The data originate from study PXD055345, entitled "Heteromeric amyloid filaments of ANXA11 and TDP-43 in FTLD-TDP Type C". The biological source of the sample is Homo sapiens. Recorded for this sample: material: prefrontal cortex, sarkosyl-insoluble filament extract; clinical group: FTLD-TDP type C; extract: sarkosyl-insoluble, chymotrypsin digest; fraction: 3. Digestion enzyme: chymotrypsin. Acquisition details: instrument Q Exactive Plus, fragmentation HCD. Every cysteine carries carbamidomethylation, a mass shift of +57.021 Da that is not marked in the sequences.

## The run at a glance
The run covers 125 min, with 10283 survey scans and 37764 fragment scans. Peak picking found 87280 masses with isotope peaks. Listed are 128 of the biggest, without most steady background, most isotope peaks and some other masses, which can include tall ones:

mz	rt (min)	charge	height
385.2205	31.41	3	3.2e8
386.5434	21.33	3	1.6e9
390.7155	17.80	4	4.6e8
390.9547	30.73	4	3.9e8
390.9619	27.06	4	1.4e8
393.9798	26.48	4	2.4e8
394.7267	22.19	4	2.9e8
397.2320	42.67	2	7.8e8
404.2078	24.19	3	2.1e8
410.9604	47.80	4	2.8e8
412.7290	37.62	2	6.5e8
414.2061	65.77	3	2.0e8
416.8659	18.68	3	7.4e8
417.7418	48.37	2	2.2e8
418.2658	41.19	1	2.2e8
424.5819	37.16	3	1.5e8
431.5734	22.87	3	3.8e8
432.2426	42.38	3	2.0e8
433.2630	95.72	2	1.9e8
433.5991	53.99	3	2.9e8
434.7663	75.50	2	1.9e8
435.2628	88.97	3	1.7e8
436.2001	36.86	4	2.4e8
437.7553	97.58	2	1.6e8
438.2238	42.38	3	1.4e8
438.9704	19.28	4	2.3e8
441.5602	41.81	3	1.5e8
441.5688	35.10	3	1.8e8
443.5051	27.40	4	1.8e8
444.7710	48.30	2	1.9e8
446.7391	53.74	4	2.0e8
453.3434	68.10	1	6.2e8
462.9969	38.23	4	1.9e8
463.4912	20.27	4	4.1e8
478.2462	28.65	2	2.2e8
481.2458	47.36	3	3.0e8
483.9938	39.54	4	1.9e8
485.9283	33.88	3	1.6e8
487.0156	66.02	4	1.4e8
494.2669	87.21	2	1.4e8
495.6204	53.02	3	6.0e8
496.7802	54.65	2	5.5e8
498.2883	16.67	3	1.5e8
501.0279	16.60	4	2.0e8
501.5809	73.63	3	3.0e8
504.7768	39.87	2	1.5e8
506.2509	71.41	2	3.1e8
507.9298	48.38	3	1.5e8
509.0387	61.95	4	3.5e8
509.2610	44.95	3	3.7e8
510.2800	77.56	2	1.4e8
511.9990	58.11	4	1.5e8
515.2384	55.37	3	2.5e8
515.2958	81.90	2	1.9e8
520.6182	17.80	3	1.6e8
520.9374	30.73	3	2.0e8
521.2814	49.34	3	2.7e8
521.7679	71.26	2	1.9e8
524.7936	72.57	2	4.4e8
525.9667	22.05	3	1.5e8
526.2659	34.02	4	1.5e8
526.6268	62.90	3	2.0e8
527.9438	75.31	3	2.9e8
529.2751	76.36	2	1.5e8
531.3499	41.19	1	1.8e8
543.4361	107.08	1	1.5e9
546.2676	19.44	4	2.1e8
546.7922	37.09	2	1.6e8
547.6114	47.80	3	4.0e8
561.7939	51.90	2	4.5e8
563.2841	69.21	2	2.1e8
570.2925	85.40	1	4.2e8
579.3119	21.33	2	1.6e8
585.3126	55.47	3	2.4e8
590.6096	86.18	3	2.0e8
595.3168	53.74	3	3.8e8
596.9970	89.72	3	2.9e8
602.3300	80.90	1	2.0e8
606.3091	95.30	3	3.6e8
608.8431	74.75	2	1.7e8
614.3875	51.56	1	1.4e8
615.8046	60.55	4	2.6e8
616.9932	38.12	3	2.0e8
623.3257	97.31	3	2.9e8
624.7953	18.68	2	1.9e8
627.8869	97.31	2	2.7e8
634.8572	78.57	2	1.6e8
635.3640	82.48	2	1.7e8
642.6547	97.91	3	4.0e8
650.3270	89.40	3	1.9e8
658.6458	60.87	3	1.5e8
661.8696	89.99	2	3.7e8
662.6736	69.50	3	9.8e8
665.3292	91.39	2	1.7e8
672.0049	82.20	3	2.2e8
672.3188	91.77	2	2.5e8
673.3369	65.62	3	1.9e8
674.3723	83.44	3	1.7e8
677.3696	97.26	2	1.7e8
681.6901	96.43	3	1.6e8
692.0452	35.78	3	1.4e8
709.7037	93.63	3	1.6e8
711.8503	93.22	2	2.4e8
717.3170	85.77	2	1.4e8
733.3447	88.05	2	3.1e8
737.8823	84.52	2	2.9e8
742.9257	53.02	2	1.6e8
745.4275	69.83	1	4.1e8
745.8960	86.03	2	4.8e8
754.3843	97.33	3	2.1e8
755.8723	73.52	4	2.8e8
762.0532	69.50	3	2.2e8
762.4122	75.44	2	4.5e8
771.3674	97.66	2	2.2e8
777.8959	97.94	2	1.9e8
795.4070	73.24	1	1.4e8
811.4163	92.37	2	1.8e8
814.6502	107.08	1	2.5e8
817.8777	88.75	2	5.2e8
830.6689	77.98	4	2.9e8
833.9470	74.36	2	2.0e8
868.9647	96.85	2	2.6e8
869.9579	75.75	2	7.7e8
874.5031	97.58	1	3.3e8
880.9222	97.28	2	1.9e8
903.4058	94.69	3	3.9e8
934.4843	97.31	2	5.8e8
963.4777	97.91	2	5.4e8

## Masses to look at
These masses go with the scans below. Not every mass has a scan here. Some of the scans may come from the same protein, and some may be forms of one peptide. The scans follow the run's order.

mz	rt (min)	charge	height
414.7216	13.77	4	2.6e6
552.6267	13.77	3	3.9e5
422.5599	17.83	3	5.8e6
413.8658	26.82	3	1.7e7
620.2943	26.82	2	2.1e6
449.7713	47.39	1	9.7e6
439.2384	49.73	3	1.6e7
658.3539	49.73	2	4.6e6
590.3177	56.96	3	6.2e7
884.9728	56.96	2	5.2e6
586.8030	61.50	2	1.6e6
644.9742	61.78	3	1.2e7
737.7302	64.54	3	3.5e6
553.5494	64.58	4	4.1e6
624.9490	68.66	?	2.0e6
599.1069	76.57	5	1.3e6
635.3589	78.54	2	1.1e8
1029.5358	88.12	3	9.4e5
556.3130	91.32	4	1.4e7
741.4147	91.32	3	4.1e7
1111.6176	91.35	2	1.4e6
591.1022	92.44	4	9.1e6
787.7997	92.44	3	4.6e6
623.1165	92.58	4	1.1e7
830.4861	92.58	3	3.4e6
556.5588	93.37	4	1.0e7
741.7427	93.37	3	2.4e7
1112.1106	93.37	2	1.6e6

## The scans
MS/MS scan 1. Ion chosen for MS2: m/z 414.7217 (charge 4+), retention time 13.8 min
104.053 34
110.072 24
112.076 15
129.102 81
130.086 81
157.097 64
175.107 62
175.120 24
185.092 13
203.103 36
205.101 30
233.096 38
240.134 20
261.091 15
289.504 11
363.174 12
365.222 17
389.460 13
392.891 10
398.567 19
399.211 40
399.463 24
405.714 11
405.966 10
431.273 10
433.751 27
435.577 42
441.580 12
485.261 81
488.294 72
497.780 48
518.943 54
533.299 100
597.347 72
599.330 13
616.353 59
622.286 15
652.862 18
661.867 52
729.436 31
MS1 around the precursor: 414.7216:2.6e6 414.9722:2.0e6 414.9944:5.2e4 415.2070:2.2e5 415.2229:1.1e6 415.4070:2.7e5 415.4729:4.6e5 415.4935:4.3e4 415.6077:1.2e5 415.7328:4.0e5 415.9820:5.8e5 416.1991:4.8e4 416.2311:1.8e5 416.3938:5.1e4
Assigned peaks: y(11)(2+) 533.30, y(14)(3+) 485.26, y(12)(2+) 597.35, y(5) 488.29, a(2) 175.11, y(6) 616.35, y(15)(3+) 518.94, y(13)(2+) 661.87, y(10)(2+) 497.78, int(TM) 233.10, b(2) 203.10, imm. M 104.05, y(7) 729.44, int(TM-28) 205.10, y(8)(2+) 433.75, imm. H 110.07, y(1) 175.12, y(12)(3+) 398.57, y(13)-18(2+) 652.86, y(7)(2+) 365.22, int(ME) 261.09, b(2)-18 185.09, y(15)(4+) 389.46, y(6)-17 599.33, y(13)(3+) 441.58, y(8)(3+) 289.50, y(4) 431.27
Best match: TTMEKAGAHLQGGAKR, probability 99%
Protein: Glyceraldehyde-3-phosphate dehydrogenase (GAPDH, P04406)

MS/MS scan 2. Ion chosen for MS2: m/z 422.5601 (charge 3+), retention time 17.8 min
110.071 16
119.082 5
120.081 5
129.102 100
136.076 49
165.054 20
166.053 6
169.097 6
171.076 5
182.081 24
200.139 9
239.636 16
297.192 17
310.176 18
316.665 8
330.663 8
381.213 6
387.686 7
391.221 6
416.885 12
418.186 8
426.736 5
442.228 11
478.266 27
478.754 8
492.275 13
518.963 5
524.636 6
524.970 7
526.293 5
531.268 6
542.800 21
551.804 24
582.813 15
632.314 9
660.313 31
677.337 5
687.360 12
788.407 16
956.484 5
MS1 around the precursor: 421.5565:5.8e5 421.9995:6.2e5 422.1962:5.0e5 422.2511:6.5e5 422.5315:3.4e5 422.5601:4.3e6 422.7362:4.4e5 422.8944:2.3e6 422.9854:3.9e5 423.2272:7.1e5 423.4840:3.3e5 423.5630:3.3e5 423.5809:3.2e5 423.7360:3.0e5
Assigned peaks: imm. Y 136.08, b(5) 660.31, y(4) 478.27, y(1) 182.08, b(9)(2+) 542.80, y(2) 310.18, int(KPA) 297.19, b(6) 788.41, y(4)(2+) 239.64, y(9)(2+) 582.81, precursor-17(3+) 416.89, a(5) 632.31, int(AK) 200.14, b(5)(2+) 330.66, b(8)(2+) 478.75, b(3) 418.19, b(4) 531.27, y(3) 381.21, int(PA) 169.10
Best match: TCRLEKPAKY, probability 99%
Protein: Glyceraldehyde-3-phosphate dehydrogenase (GAPDH, P04406)

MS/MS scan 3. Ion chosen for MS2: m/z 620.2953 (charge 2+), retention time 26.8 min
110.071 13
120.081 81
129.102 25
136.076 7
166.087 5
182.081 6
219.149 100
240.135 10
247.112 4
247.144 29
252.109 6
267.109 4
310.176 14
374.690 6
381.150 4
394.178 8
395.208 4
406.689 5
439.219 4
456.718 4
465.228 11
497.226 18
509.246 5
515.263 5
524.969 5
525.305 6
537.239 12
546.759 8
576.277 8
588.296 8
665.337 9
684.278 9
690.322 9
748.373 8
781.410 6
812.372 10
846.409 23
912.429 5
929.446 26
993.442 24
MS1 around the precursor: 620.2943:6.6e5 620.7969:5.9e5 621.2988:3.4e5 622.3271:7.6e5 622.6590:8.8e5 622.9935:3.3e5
Assigned peaks: a(2) 219.15, imm. F 120.08, b(2) 247.14, y(8)-64 929.45, y(8) 993.44, y(7) 846.41, y(8)(2+) 497.23, y(2) 310.18, imm. H 110.07, y(8)-64(2+) 465.23, y(5) 690.32, y(9)(2+) 546.76, precursor-64(2+) 588.30, y(4) 576.28, b(3) 394.18, imm. Y 136.08, y(1) 182.08, int(NH) 252.11, int(NHEK) 509.25, y(3) 439.22, int(VM(ox)) 247.11, int(HE) 267.11, int(NHE) 381.15
Best match: FVM(ox)GVNHEKY, probability 99%
Protein: Glyceraldehyde-3-phosphate dehydrogenase (GAPDH, P04406)

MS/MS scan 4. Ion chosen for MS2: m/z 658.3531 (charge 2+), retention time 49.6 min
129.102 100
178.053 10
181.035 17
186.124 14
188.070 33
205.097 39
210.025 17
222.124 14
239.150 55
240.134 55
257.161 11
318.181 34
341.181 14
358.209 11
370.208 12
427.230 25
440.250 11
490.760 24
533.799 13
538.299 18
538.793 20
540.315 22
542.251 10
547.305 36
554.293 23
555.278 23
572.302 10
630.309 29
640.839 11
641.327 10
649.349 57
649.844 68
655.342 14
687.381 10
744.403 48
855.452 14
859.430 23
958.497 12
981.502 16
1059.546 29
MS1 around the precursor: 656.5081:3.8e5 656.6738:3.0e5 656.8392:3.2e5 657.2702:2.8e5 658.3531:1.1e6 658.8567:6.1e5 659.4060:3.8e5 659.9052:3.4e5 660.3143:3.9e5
Assigned peaks: precursor-17(2+) 649.84, precursor-18(2+) 649.35, b(2)-18 239.15, b(2)-17 240.13, y(7) 744.40, y(1) 205.10, b(11)-18(2+) 547.31, y(2) 318.18, y(10) 1059.55, b(10)-18(2+) 490.76, y(8) 859.43, b(5)-17 555.28, b(5)-18 554.29, b(10)-17 981.50, int(GK) 186.12, b(3)-17 341.18, int(PSGK) 370.21, y(9) 958.50, b(3) 358.21, b(4)-17 440.25, b(2) 257.16, y(6) 687.38, b(5) 572.30
Best match: QKTVDGPSGKLW, probability 99%
Protein: Glyceraldehyde-3-phosphate dehydrogenase (GAPDH, P04406)

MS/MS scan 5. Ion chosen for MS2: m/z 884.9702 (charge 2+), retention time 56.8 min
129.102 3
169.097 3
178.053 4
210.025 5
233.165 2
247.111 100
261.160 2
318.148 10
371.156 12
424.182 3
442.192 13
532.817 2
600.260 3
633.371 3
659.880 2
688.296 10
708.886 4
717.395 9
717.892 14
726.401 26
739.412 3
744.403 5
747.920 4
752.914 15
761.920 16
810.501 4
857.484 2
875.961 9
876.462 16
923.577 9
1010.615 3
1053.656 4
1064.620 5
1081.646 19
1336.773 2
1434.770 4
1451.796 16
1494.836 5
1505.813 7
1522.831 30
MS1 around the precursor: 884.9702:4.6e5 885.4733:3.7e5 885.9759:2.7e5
Assigned peaks: y(2) 247.11, b(16) 1522.83, b(15)(2+) 726.40, b(11) 1081.65, precursor-17(2+) 876.46, b(15) 1451.80, b(16)(2+) 761.92, b(16)-18(2+) 752.91, b(15)-17(2+) 717.89, int(PSADA) 442.19, int(PSAD) 371.16, y(7) 688.30, y(3) 318.15, precursor-18(2+) 875.96, b(9) 923.58, b(15)-18(2+) 717.40, b(16)-17 1505.81, b(11)-17 1064.62, a(16) 1494.84, b(15)-17 1434.77, a(11) 1053.66, b(8) 810.50, int(AP) 169.10, b(10) 1010.62, b(13)(2+) 633.37, b(14)-18(2+) 659.88, b(14) 1336.77, b(11)-17(2+) 532.82
Best match: QGGAKRVIISAPSADAPM, probability 90%
Protein: Glyceraldehyde-3-phosphate dehydrogenase (GAPDH, P04406)

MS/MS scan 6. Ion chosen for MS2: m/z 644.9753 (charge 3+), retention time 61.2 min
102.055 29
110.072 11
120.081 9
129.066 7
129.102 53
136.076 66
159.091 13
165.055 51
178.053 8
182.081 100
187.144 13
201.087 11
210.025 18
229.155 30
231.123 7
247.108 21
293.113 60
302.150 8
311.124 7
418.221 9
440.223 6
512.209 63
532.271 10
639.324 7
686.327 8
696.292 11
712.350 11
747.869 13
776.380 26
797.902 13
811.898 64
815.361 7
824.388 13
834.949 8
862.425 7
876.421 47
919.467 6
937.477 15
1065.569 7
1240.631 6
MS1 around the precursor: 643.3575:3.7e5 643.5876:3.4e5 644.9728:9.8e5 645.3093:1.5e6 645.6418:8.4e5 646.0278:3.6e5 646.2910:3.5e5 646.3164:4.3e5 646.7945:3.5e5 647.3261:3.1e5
Assigned peaks: y(1) 182.08, imm. Y 136.08, b(15)(2+) 811.90, b(4) 512.21, y(2)-18 293.11, b(16)(2+) 876.42, imm. E 102.06, b(14)(2+) 776.38, b(8) 937.48, b(13)(2+) 747.87, b(7) 824.39, imm. W 159.09, b(6) 696.29, b(12)(2+) 712.35, int(AE) 201.09, y(2) 311.12, int(AG) 129.07, b(9) 1065.57, b(8)-18 919.47
Best match: (pyro)-QERDPSKIKWGDAGAEY, probability 99%
Protein: Glyceraldehyde-3-phosphate dehydrogenase (GAPDH, P04406)

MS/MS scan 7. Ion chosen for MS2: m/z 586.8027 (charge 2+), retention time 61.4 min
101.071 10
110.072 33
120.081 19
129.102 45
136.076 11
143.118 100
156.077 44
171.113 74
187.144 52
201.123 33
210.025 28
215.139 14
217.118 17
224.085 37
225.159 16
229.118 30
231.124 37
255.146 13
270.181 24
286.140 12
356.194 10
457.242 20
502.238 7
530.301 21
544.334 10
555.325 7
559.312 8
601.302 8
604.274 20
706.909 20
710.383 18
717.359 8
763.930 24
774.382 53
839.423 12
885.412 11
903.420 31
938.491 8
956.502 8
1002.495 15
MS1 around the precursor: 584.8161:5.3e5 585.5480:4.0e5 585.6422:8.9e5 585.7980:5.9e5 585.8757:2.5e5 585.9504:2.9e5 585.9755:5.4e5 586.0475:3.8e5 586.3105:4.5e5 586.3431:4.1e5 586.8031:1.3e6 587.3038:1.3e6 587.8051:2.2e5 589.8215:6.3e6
Assigned peaks: a(2) 143.12, b(2) 171.11, y(7) 774.38, y(1) 156.08, imm. H 110.07, int(TV) 201.12, y(8) 903.42, int(VE) 229.12, b(3) 270.18, y(5) 604.27, y(4) 457.24, y(7)-64 710.38, y(9) 1002.50, y(2) 255.15, y(8)-64 839.42, int(VEG) 286.14, y(8)-18 885.41, y(3) 356.19, y(6) 717.36, y(9)-64 938.49
Best match: GIVEGLM(ox)TTVH, probability 99%
Protein: Glyceraldehyde-3-phosphate dehydrogenase (GAPDH, P04406) (or a close relative)

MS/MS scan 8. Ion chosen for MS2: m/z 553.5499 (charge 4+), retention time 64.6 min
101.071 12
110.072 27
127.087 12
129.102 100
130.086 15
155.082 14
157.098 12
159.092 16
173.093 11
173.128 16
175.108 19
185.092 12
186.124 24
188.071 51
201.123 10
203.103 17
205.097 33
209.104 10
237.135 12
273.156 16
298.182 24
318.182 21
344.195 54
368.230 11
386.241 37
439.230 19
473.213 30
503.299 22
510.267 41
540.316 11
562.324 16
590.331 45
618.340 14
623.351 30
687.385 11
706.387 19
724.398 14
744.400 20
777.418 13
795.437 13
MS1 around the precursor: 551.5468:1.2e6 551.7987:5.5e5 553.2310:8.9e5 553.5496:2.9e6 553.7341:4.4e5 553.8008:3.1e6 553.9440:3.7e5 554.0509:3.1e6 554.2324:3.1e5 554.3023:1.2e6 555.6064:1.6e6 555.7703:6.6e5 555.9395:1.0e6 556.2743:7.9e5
Against scan 4, the neutral mass is about 895.48 Da heavier. Recurring here: scan 4's y(1), y(2), y(6) and y(7).
Assigned peaks: y(6)(2+) 344.20, y(5) 590.33, b(5) 510.27, int(SGKL) 386.24, y(1) 205.10, b(6) 623.35, imm. H 110.07, int(GK) 186.12, y(4) 503.30, y(2) 318.18, y(7) 744.40, a(2) 175.11, b(7)-18 706.39, b(4) 439.23, b(2) 203.10, imm. W 159.09, int(SGK) 273.16, int(TV-28) 173.13, b(7) 724.40, int(GP) 155.08, b(12)-18(2+) 618.34, b(8) 795.44, b(8)-18 777.42, int(GP-28) 127.09, int(VH) 237.14, imm. Q 101.07, b(2)-18 185.09, y(6) 687.39, int(TA) 173.09, int(TV) 201.12, int(HA) 209.10
Best match: TTVHAITATQKTVDGPSGKLW, probability 99%
Protein: Glyceraldehyde-3-phosphate dehydrogenase (GAPDH, P04406)

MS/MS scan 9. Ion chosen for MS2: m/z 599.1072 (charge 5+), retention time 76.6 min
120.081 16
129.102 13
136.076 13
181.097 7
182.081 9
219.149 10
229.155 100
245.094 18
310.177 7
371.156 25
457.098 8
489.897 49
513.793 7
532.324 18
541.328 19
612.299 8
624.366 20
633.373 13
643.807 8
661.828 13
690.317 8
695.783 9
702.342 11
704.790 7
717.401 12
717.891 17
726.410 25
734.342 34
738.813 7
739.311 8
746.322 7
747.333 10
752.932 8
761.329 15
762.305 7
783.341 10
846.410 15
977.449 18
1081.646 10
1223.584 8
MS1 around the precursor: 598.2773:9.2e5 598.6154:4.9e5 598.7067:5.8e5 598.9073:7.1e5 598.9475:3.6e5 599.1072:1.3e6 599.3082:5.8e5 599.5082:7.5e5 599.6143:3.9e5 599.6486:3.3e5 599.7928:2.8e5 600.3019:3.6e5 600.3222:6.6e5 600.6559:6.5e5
Assigned peaks: y(12)(3+) 489.90, y(12)(2+) 734.34, b(15)(2+) 726.41, int(PSAD) 371.16, b(13)-18(2+) 624.37, b(11)(2+) 541.33, b(11)-18(2+) 532.32, int(PM(ox)) 245.09, y(8) 977.45, b(15)-17(2+) 717.89, imm. F 120.08, y(7) 846.41, imm. Y 136.08, b(13)(2+) 633.37, b(15)-18(2+) 717.40, y(12)-64(2+) 702.34, b(11) 1081.65, y(1) 182.08, y(5) 690.32, y(10)(2+) 612.30, y(10) 1223.58, y(2) 310.18
Best match: QGGAKRVIISAPSADAPM(ox)FVMGVNHEKY selected as M+2, probability 90%
Protein: Glyceraldehyde-3-phosphate dehydrogenase (GAPDH, P04406)

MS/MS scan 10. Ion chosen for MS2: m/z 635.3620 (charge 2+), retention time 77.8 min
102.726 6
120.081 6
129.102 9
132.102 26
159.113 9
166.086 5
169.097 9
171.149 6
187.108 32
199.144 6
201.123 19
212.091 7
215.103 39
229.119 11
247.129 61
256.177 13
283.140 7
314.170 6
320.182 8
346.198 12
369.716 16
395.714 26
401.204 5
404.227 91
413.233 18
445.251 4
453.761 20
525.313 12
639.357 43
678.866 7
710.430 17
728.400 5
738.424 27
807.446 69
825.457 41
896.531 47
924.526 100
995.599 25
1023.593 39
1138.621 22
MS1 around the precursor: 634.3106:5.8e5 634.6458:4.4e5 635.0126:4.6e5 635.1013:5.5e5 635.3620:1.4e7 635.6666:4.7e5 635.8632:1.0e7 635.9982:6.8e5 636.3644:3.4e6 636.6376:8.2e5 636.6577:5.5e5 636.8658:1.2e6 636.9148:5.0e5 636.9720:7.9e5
Assigned peaks: b(9) 924.53, b(8)-18(2+) 404.23, b(8)-18 807.45, y(2) 247.13, a(9) 896.53, b(6) 639.36, b(8) 825.46, int(VD) 215.10, b(10) 1023.59, int(VS) 187.11, b(7) 738.42, y(1) 132.10, a(10) 995.60, b(11) 1138.62, b(9)-18(2+) 453.76, b(8)(2+) 413.23, a(7) 710.43, b(7)(2+) 369.72, b(2) 256.18, b(5) 525.31, y(3) 346.20, y(2)-18 229.12, int(VS-18) 169.10, int(VS-28) 159.11, b(6)(2+) 320.18, int(VV-28) 171.15, int(VVD) 314.17, int(VV) 199.14, int(SVVD) 401.20
Best match: RVPTANVSVVDL, probability 99%
Protein: Glyceraldehyde-3-phosphate dehydrogenase (GAPDH, P04406)

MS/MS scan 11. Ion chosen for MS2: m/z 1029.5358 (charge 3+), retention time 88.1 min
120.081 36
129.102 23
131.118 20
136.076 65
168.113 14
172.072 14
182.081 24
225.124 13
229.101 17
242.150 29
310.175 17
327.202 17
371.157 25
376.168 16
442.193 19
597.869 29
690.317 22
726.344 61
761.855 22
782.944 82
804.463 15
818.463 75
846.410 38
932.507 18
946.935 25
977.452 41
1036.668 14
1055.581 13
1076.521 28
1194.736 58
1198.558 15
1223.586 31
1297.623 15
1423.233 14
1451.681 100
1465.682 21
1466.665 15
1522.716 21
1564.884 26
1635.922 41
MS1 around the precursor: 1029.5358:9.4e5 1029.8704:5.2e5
Compared with scan 3, the neutral mass is about 1847.01 Da heavier. The peaks in common include that scan's y(1), y(2), y(5) and y(7).
Assigned peaks: y(12) 1451.68, b(16)(2+) 782.94, b(17)(2+) 818.46, imm. Y 136.08, y(12)(2+) 726.34, b(12) 1194.74, y(8) 977.45, b(17) 1635.92, y(7) 846.41, imm. F 120.08, y(10) 1223.59, b(2) 242.15, b(12)(2+) 597.87, y(9) 1076.52, b(16) 1564.88, int(PSAD) 371.16, y(17)(2+) 946.94, y(1) 182.08, y(5) 690.32, y(13)(2+) 761.86, y(13) 1522.72, int(PSADA) 442.19, b(19)(2+) 932.51, int(PM) 229.10, y(2) 310.18, int(PMF) 376.17, b(10) 1036.67, y(27)(2+) 1423.23, b(21)(2+) 1055.58, b(2)-17 225.12
Best match: LQGGAKRVIISAPSADAPMFVMGVNHEKY, probability 90%
Protein: Glyceraldehyde-3-phosphate dehydrogenase (GAPDH, P04406)

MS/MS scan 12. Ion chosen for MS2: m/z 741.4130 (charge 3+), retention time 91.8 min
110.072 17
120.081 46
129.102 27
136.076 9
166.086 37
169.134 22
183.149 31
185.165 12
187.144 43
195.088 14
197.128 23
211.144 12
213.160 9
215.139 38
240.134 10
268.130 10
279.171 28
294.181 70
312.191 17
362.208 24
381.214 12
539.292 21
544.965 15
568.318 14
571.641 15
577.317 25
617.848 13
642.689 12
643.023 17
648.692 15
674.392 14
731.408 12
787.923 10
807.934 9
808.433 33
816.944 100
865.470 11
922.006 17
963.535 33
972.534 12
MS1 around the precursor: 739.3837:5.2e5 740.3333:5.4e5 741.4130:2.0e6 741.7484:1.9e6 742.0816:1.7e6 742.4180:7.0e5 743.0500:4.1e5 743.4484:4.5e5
Assigned peaks: b(16)(2+) 816.94, int(PIT-18) 294.18, imm. F 120.08, int(IT-28) 187.14, int(IT) 215.14, y(1) 166.09, b(19)-18(2+) 963.54, b(16)-17(2+) 808.43, int(PI-28) 183.15, y(2) 279.17, b(6)-17 577.32, y(3)-18 362.21, int(IT-18) 197.13, imm. H 110.07, int(PIT) 312.19, b(18)(2+) 922.01, b(2) 195.09, b(13)(2+) 674.39, b(11)(2+) 568.32, b(12)(2+) 617.85, b(19)(2+) 972.53, b(14)(2+) 731.41, int(PI) 211.14, int(LV-28) 185.17, b(17)(2+) 865.47, b(16)-18(2+) 807.93, int(LV) 213.16
Best match: HGTVKAENGKLVINGNPITIF, probability 99%
Protein: Glyceraldehyde-3-phosphate dehydrogenase (GAPDH, P04406)

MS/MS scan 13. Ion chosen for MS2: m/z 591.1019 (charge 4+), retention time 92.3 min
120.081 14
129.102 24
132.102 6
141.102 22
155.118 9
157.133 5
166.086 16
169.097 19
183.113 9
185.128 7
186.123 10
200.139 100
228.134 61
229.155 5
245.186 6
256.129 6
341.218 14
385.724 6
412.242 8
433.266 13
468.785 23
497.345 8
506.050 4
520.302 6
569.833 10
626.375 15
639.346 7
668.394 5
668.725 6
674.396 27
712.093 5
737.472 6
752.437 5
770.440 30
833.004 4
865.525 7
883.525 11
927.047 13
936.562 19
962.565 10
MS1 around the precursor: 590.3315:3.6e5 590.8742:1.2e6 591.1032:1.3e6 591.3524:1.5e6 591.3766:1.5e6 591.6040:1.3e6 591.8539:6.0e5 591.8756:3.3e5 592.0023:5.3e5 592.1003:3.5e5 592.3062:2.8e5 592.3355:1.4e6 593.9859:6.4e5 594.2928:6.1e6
Assigned peaks: a(2) 200.14, b(2) 228.13, y(7) 770.44, y(21)(3+) 674.40, int(PA-28) 141.10, int(PA) 169.10, b(3) 341.22, y(19)(2+) 927.05, y(8) 883.53, int(GK) 186.12, y(20)(2+) 962.57, int(PELNGK) 639.35, y(1) 132.10, int(PAS) 256.13, y(7)(2+) 385.72, y(22)(3+) 712.09, y(7)-18 752.44, y(17)(2+) 833.00, y(21)(4+) 506.05
Best match: NIIPASTGAAKAVGKVIPELNGKL, probability 90%
Protein: Glyceraldehyde-3-phosphate dehydrogenase (GAPDH, P04406)

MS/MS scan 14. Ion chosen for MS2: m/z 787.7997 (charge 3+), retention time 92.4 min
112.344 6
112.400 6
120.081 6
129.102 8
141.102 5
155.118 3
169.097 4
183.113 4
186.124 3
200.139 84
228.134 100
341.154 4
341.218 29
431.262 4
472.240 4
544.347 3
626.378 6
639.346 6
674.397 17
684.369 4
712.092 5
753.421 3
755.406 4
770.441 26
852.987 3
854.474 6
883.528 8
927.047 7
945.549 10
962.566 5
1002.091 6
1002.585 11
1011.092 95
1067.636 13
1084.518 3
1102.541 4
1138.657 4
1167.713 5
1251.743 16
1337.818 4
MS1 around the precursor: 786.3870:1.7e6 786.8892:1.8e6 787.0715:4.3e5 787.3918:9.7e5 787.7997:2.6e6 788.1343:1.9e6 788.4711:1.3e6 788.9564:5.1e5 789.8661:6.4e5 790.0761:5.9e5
Same neutral mass as scan 13, in a different charge state and at about the same time. Recurring here: that scan's b(2), b(3), y(7), y(8), y(19)(2+), y(20)(2+), y(21)(3+) and y(22)(3+).
Assigned peaks: b(2) 228.13, y(21)(2+) 1011.09, a(2) 200.14, b(3) 341.22, y(7) 770.44, y(21)(3+) 674.40, y(22)(2+) 1067.64, y(21)-17(2+) 1002.59, y(8) 883.53, y(19)(2+) 927.05, int(PELNGK) 639.35, y(21)-18(2+) 1002.09, y(20)(2+) 962.57, y(22)(3+) 712.09, y(11) 1167.71, int(PA-28) 141.10, y(13) 1337.82, int(PA) 169.10, y(4) 431.26, int(GK) 186.12, y(5) 544.35, y(7)-17 753.42
Best match: NIIPASTGAAKAVGKVIPELNGKL, probability 90%
Protein: Glyceraldehyde-3-phosphate dehydrogenase (GAPDH, P04406)

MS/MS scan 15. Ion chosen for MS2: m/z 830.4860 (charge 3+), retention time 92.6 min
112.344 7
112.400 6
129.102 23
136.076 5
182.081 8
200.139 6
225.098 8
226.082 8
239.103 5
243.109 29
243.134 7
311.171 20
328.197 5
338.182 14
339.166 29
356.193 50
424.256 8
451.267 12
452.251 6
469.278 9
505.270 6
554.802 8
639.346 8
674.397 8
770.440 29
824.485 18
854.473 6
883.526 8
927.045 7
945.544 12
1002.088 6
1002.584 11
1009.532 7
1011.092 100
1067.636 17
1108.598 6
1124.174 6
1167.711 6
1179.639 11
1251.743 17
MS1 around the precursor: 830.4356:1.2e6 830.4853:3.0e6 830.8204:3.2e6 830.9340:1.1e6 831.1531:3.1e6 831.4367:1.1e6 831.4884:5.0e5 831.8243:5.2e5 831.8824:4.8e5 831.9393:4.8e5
Compared with scan 13, this peptide measures about 128.06 Da heavier. Shared peaks include scan 13's y(7), y(8) and y(19)(2+). Shifted by that mass: that scan's b(2) to 356.19 (b(3) here), b(3) to 469.28 (b(4) here).
Assigned peaks: y(21)(2+) 1011.09, b(3) 356.19, y(7) 770.44, b(2) 243.11, b(3)-17 339.17, precursor-18(3+) 824.49, y(22)(2+) 1067.64, b(3)-18 338.18, b(4)-18 451.27, y(21)-17(2+) 1002.58, b(4) 469.28, b(2)-17 226.08, b(2)-18 225.10, y(8) 883.53, int(PELNGK) 639.35, y(19)(2+) 927.05, int(EL) 243.13, y(21)-18(2+) 1002.09, b(4)-17 452.25, y(23)(2+) 1124.17, y(11) 1167.71, int(AK) 200.14, a(3) 328.20
Best match: QNIIPASTGAAKAVGKVIPELNGKL, probability 90%
Protein: Glyceraldehyde-3-phosphate dehydrogenase (GAPDH, P04406)

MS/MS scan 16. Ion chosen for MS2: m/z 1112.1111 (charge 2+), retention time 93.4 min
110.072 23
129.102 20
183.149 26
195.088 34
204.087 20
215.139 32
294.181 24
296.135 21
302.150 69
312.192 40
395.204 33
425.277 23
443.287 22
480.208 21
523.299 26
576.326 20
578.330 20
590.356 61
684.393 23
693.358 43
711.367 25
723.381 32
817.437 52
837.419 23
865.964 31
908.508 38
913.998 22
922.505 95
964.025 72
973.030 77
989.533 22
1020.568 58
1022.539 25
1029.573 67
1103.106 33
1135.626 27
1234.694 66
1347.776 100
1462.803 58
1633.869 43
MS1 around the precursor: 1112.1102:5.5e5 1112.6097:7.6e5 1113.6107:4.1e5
Compared with scan 12, the neutral mass is about 0.99 Da heavier. The peaks in common include scan 12's b(2). Shifted by that mass, divided by the ion's charge: scan 12's b(16)(2+) to 817.44, b(17)(2+) to 865.96, b(18)(2+) to 922.51, b(19)(2+) to 973.03.
Assigned peaks: b(13) 1347.78, b(18)(2+) 922.51, b(19)(2+) 973.03, b(19)-18(2+) 964.03, b(20)(2+) 1029.57, b(12) 1234.69, y(5) 590.36, b(20)-18(2+) 1020.57, b(14) 1462.80, b(16)(2+) 817.44, b(16) 1633.87, int(PIT) 312.19, b(2) 195.09, b(4) 395.20, precursor-18(2+) 1103.11, b(7) 723.38, int(IT) 215.14, b(17)(2+) 865.96, b(11) 1135.63, b(5) 523.30, b(10) 1022.54, int(PIT-18) 294.18, imm. H 110.07, int(PITI) 425.28, b(8) 837.42, b(18)-17(2+) 914.00, y(9) 989.53, b(3) 296.14, b(6)-18 576.33
Best match: HGTVKAENGKLVIN(deam)GNPITIF, probability 90%; else HGTVKAENGKLVINGN(deam)PITIF, probability 5%
Protein: Glyceraldehyde-3-phosphate dehydrogenase (GAPDH, P04406)

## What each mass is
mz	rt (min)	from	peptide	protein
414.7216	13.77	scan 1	TTMEKAGAHLQGGAKR	GAPDH
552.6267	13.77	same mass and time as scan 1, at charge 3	TTMEKAGAHLQGGAKR	GAPDH
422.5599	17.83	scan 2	TCRLEKPAKY	GAPDH
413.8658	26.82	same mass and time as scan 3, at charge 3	FVM(ox)GVNHEKY	GAPDH
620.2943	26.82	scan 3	FVM(ox)GVNHEKY	GAPDH
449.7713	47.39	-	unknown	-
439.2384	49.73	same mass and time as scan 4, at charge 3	QKTVDGPSGKLW	GAPDH
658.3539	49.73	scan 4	QKTVDGPSGKLW	GAPDH
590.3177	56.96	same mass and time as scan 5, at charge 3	QGGAKRVIISAPSADAPM	GAPDH
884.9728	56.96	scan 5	QGGAKRVIISAPSADAPM	GAPDH
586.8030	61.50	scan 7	GIVEGLM(ox)TTVH	GAPDH (or a close relative)
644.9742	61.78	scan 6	(pyro)-QERDPSKIKWGDAGAEY	GAPDH
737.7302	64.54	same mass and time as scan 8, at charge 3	TTVHAITATQKTVDGPSGKLW	GAPDH
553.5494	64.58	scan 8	TTVHAITATQKTVDGPSGKLW	GAPDH
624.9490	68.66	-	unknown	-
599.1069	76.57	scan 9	QGGAKRVIISAPSADAPM(ox)FVMGVNHEKY selected as M+2	GAPDH
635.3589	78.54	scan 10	RVPTANVSVVDL	GAPDH
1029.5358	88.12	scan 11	LQGGAKRVIISAPSADAPMFVMGVNHEKY	GAPDH
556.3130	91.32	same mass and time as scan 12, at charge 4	HGTVKAENGKLVINGNPITIF	GAPDH
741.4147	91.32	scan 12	HGTVKAENGKLVINGNPITIF	GAPDH
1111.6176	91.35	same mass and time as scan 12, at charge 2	HGTVKAENGKLVINGNPITIF	GAPDH
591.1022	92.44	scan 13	NIIPASTGAAKAVGKVIPELNGKL	GAPDH
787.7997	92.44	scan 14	NIIPASTGAAKAVGKVIPELNGKL	GAPDH
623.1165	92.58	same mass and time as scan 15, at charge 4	QNIIPASTGAAKAVGKVIPELNGKL	GAPDH
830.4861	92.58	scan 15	QNIIPASTGAAKAVGKVIPELNGKL	GAPDH
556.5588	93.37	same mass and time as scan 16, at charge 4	HGTVKAENGKLVIN(deam)GNPITIF (site uncertain)	GAPDH
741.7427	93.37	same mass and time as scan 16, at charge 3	HGTVKAENGKLVIN(deam)GNPITIF (site uncertain)	GAPDH
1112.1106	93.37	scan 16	HGTVKAENGKLVIN(deam)GNPITIF (site uncertain)	GAPDH

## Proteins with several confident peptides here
- Scans 1, 2, 3, 4, 5, 6, 7, 8, 9, 10, 11, 12, 13, 14, 15 and 16: 14 peptides of Glyceraldehyde-3-phosphate dehydrogenase (GAPDH, P04406). These scans cover residues 57-94, 103-140, 169-196, 204-228 and 234-255 of its 335 residues. 1 of the peptides could also come from a close relative.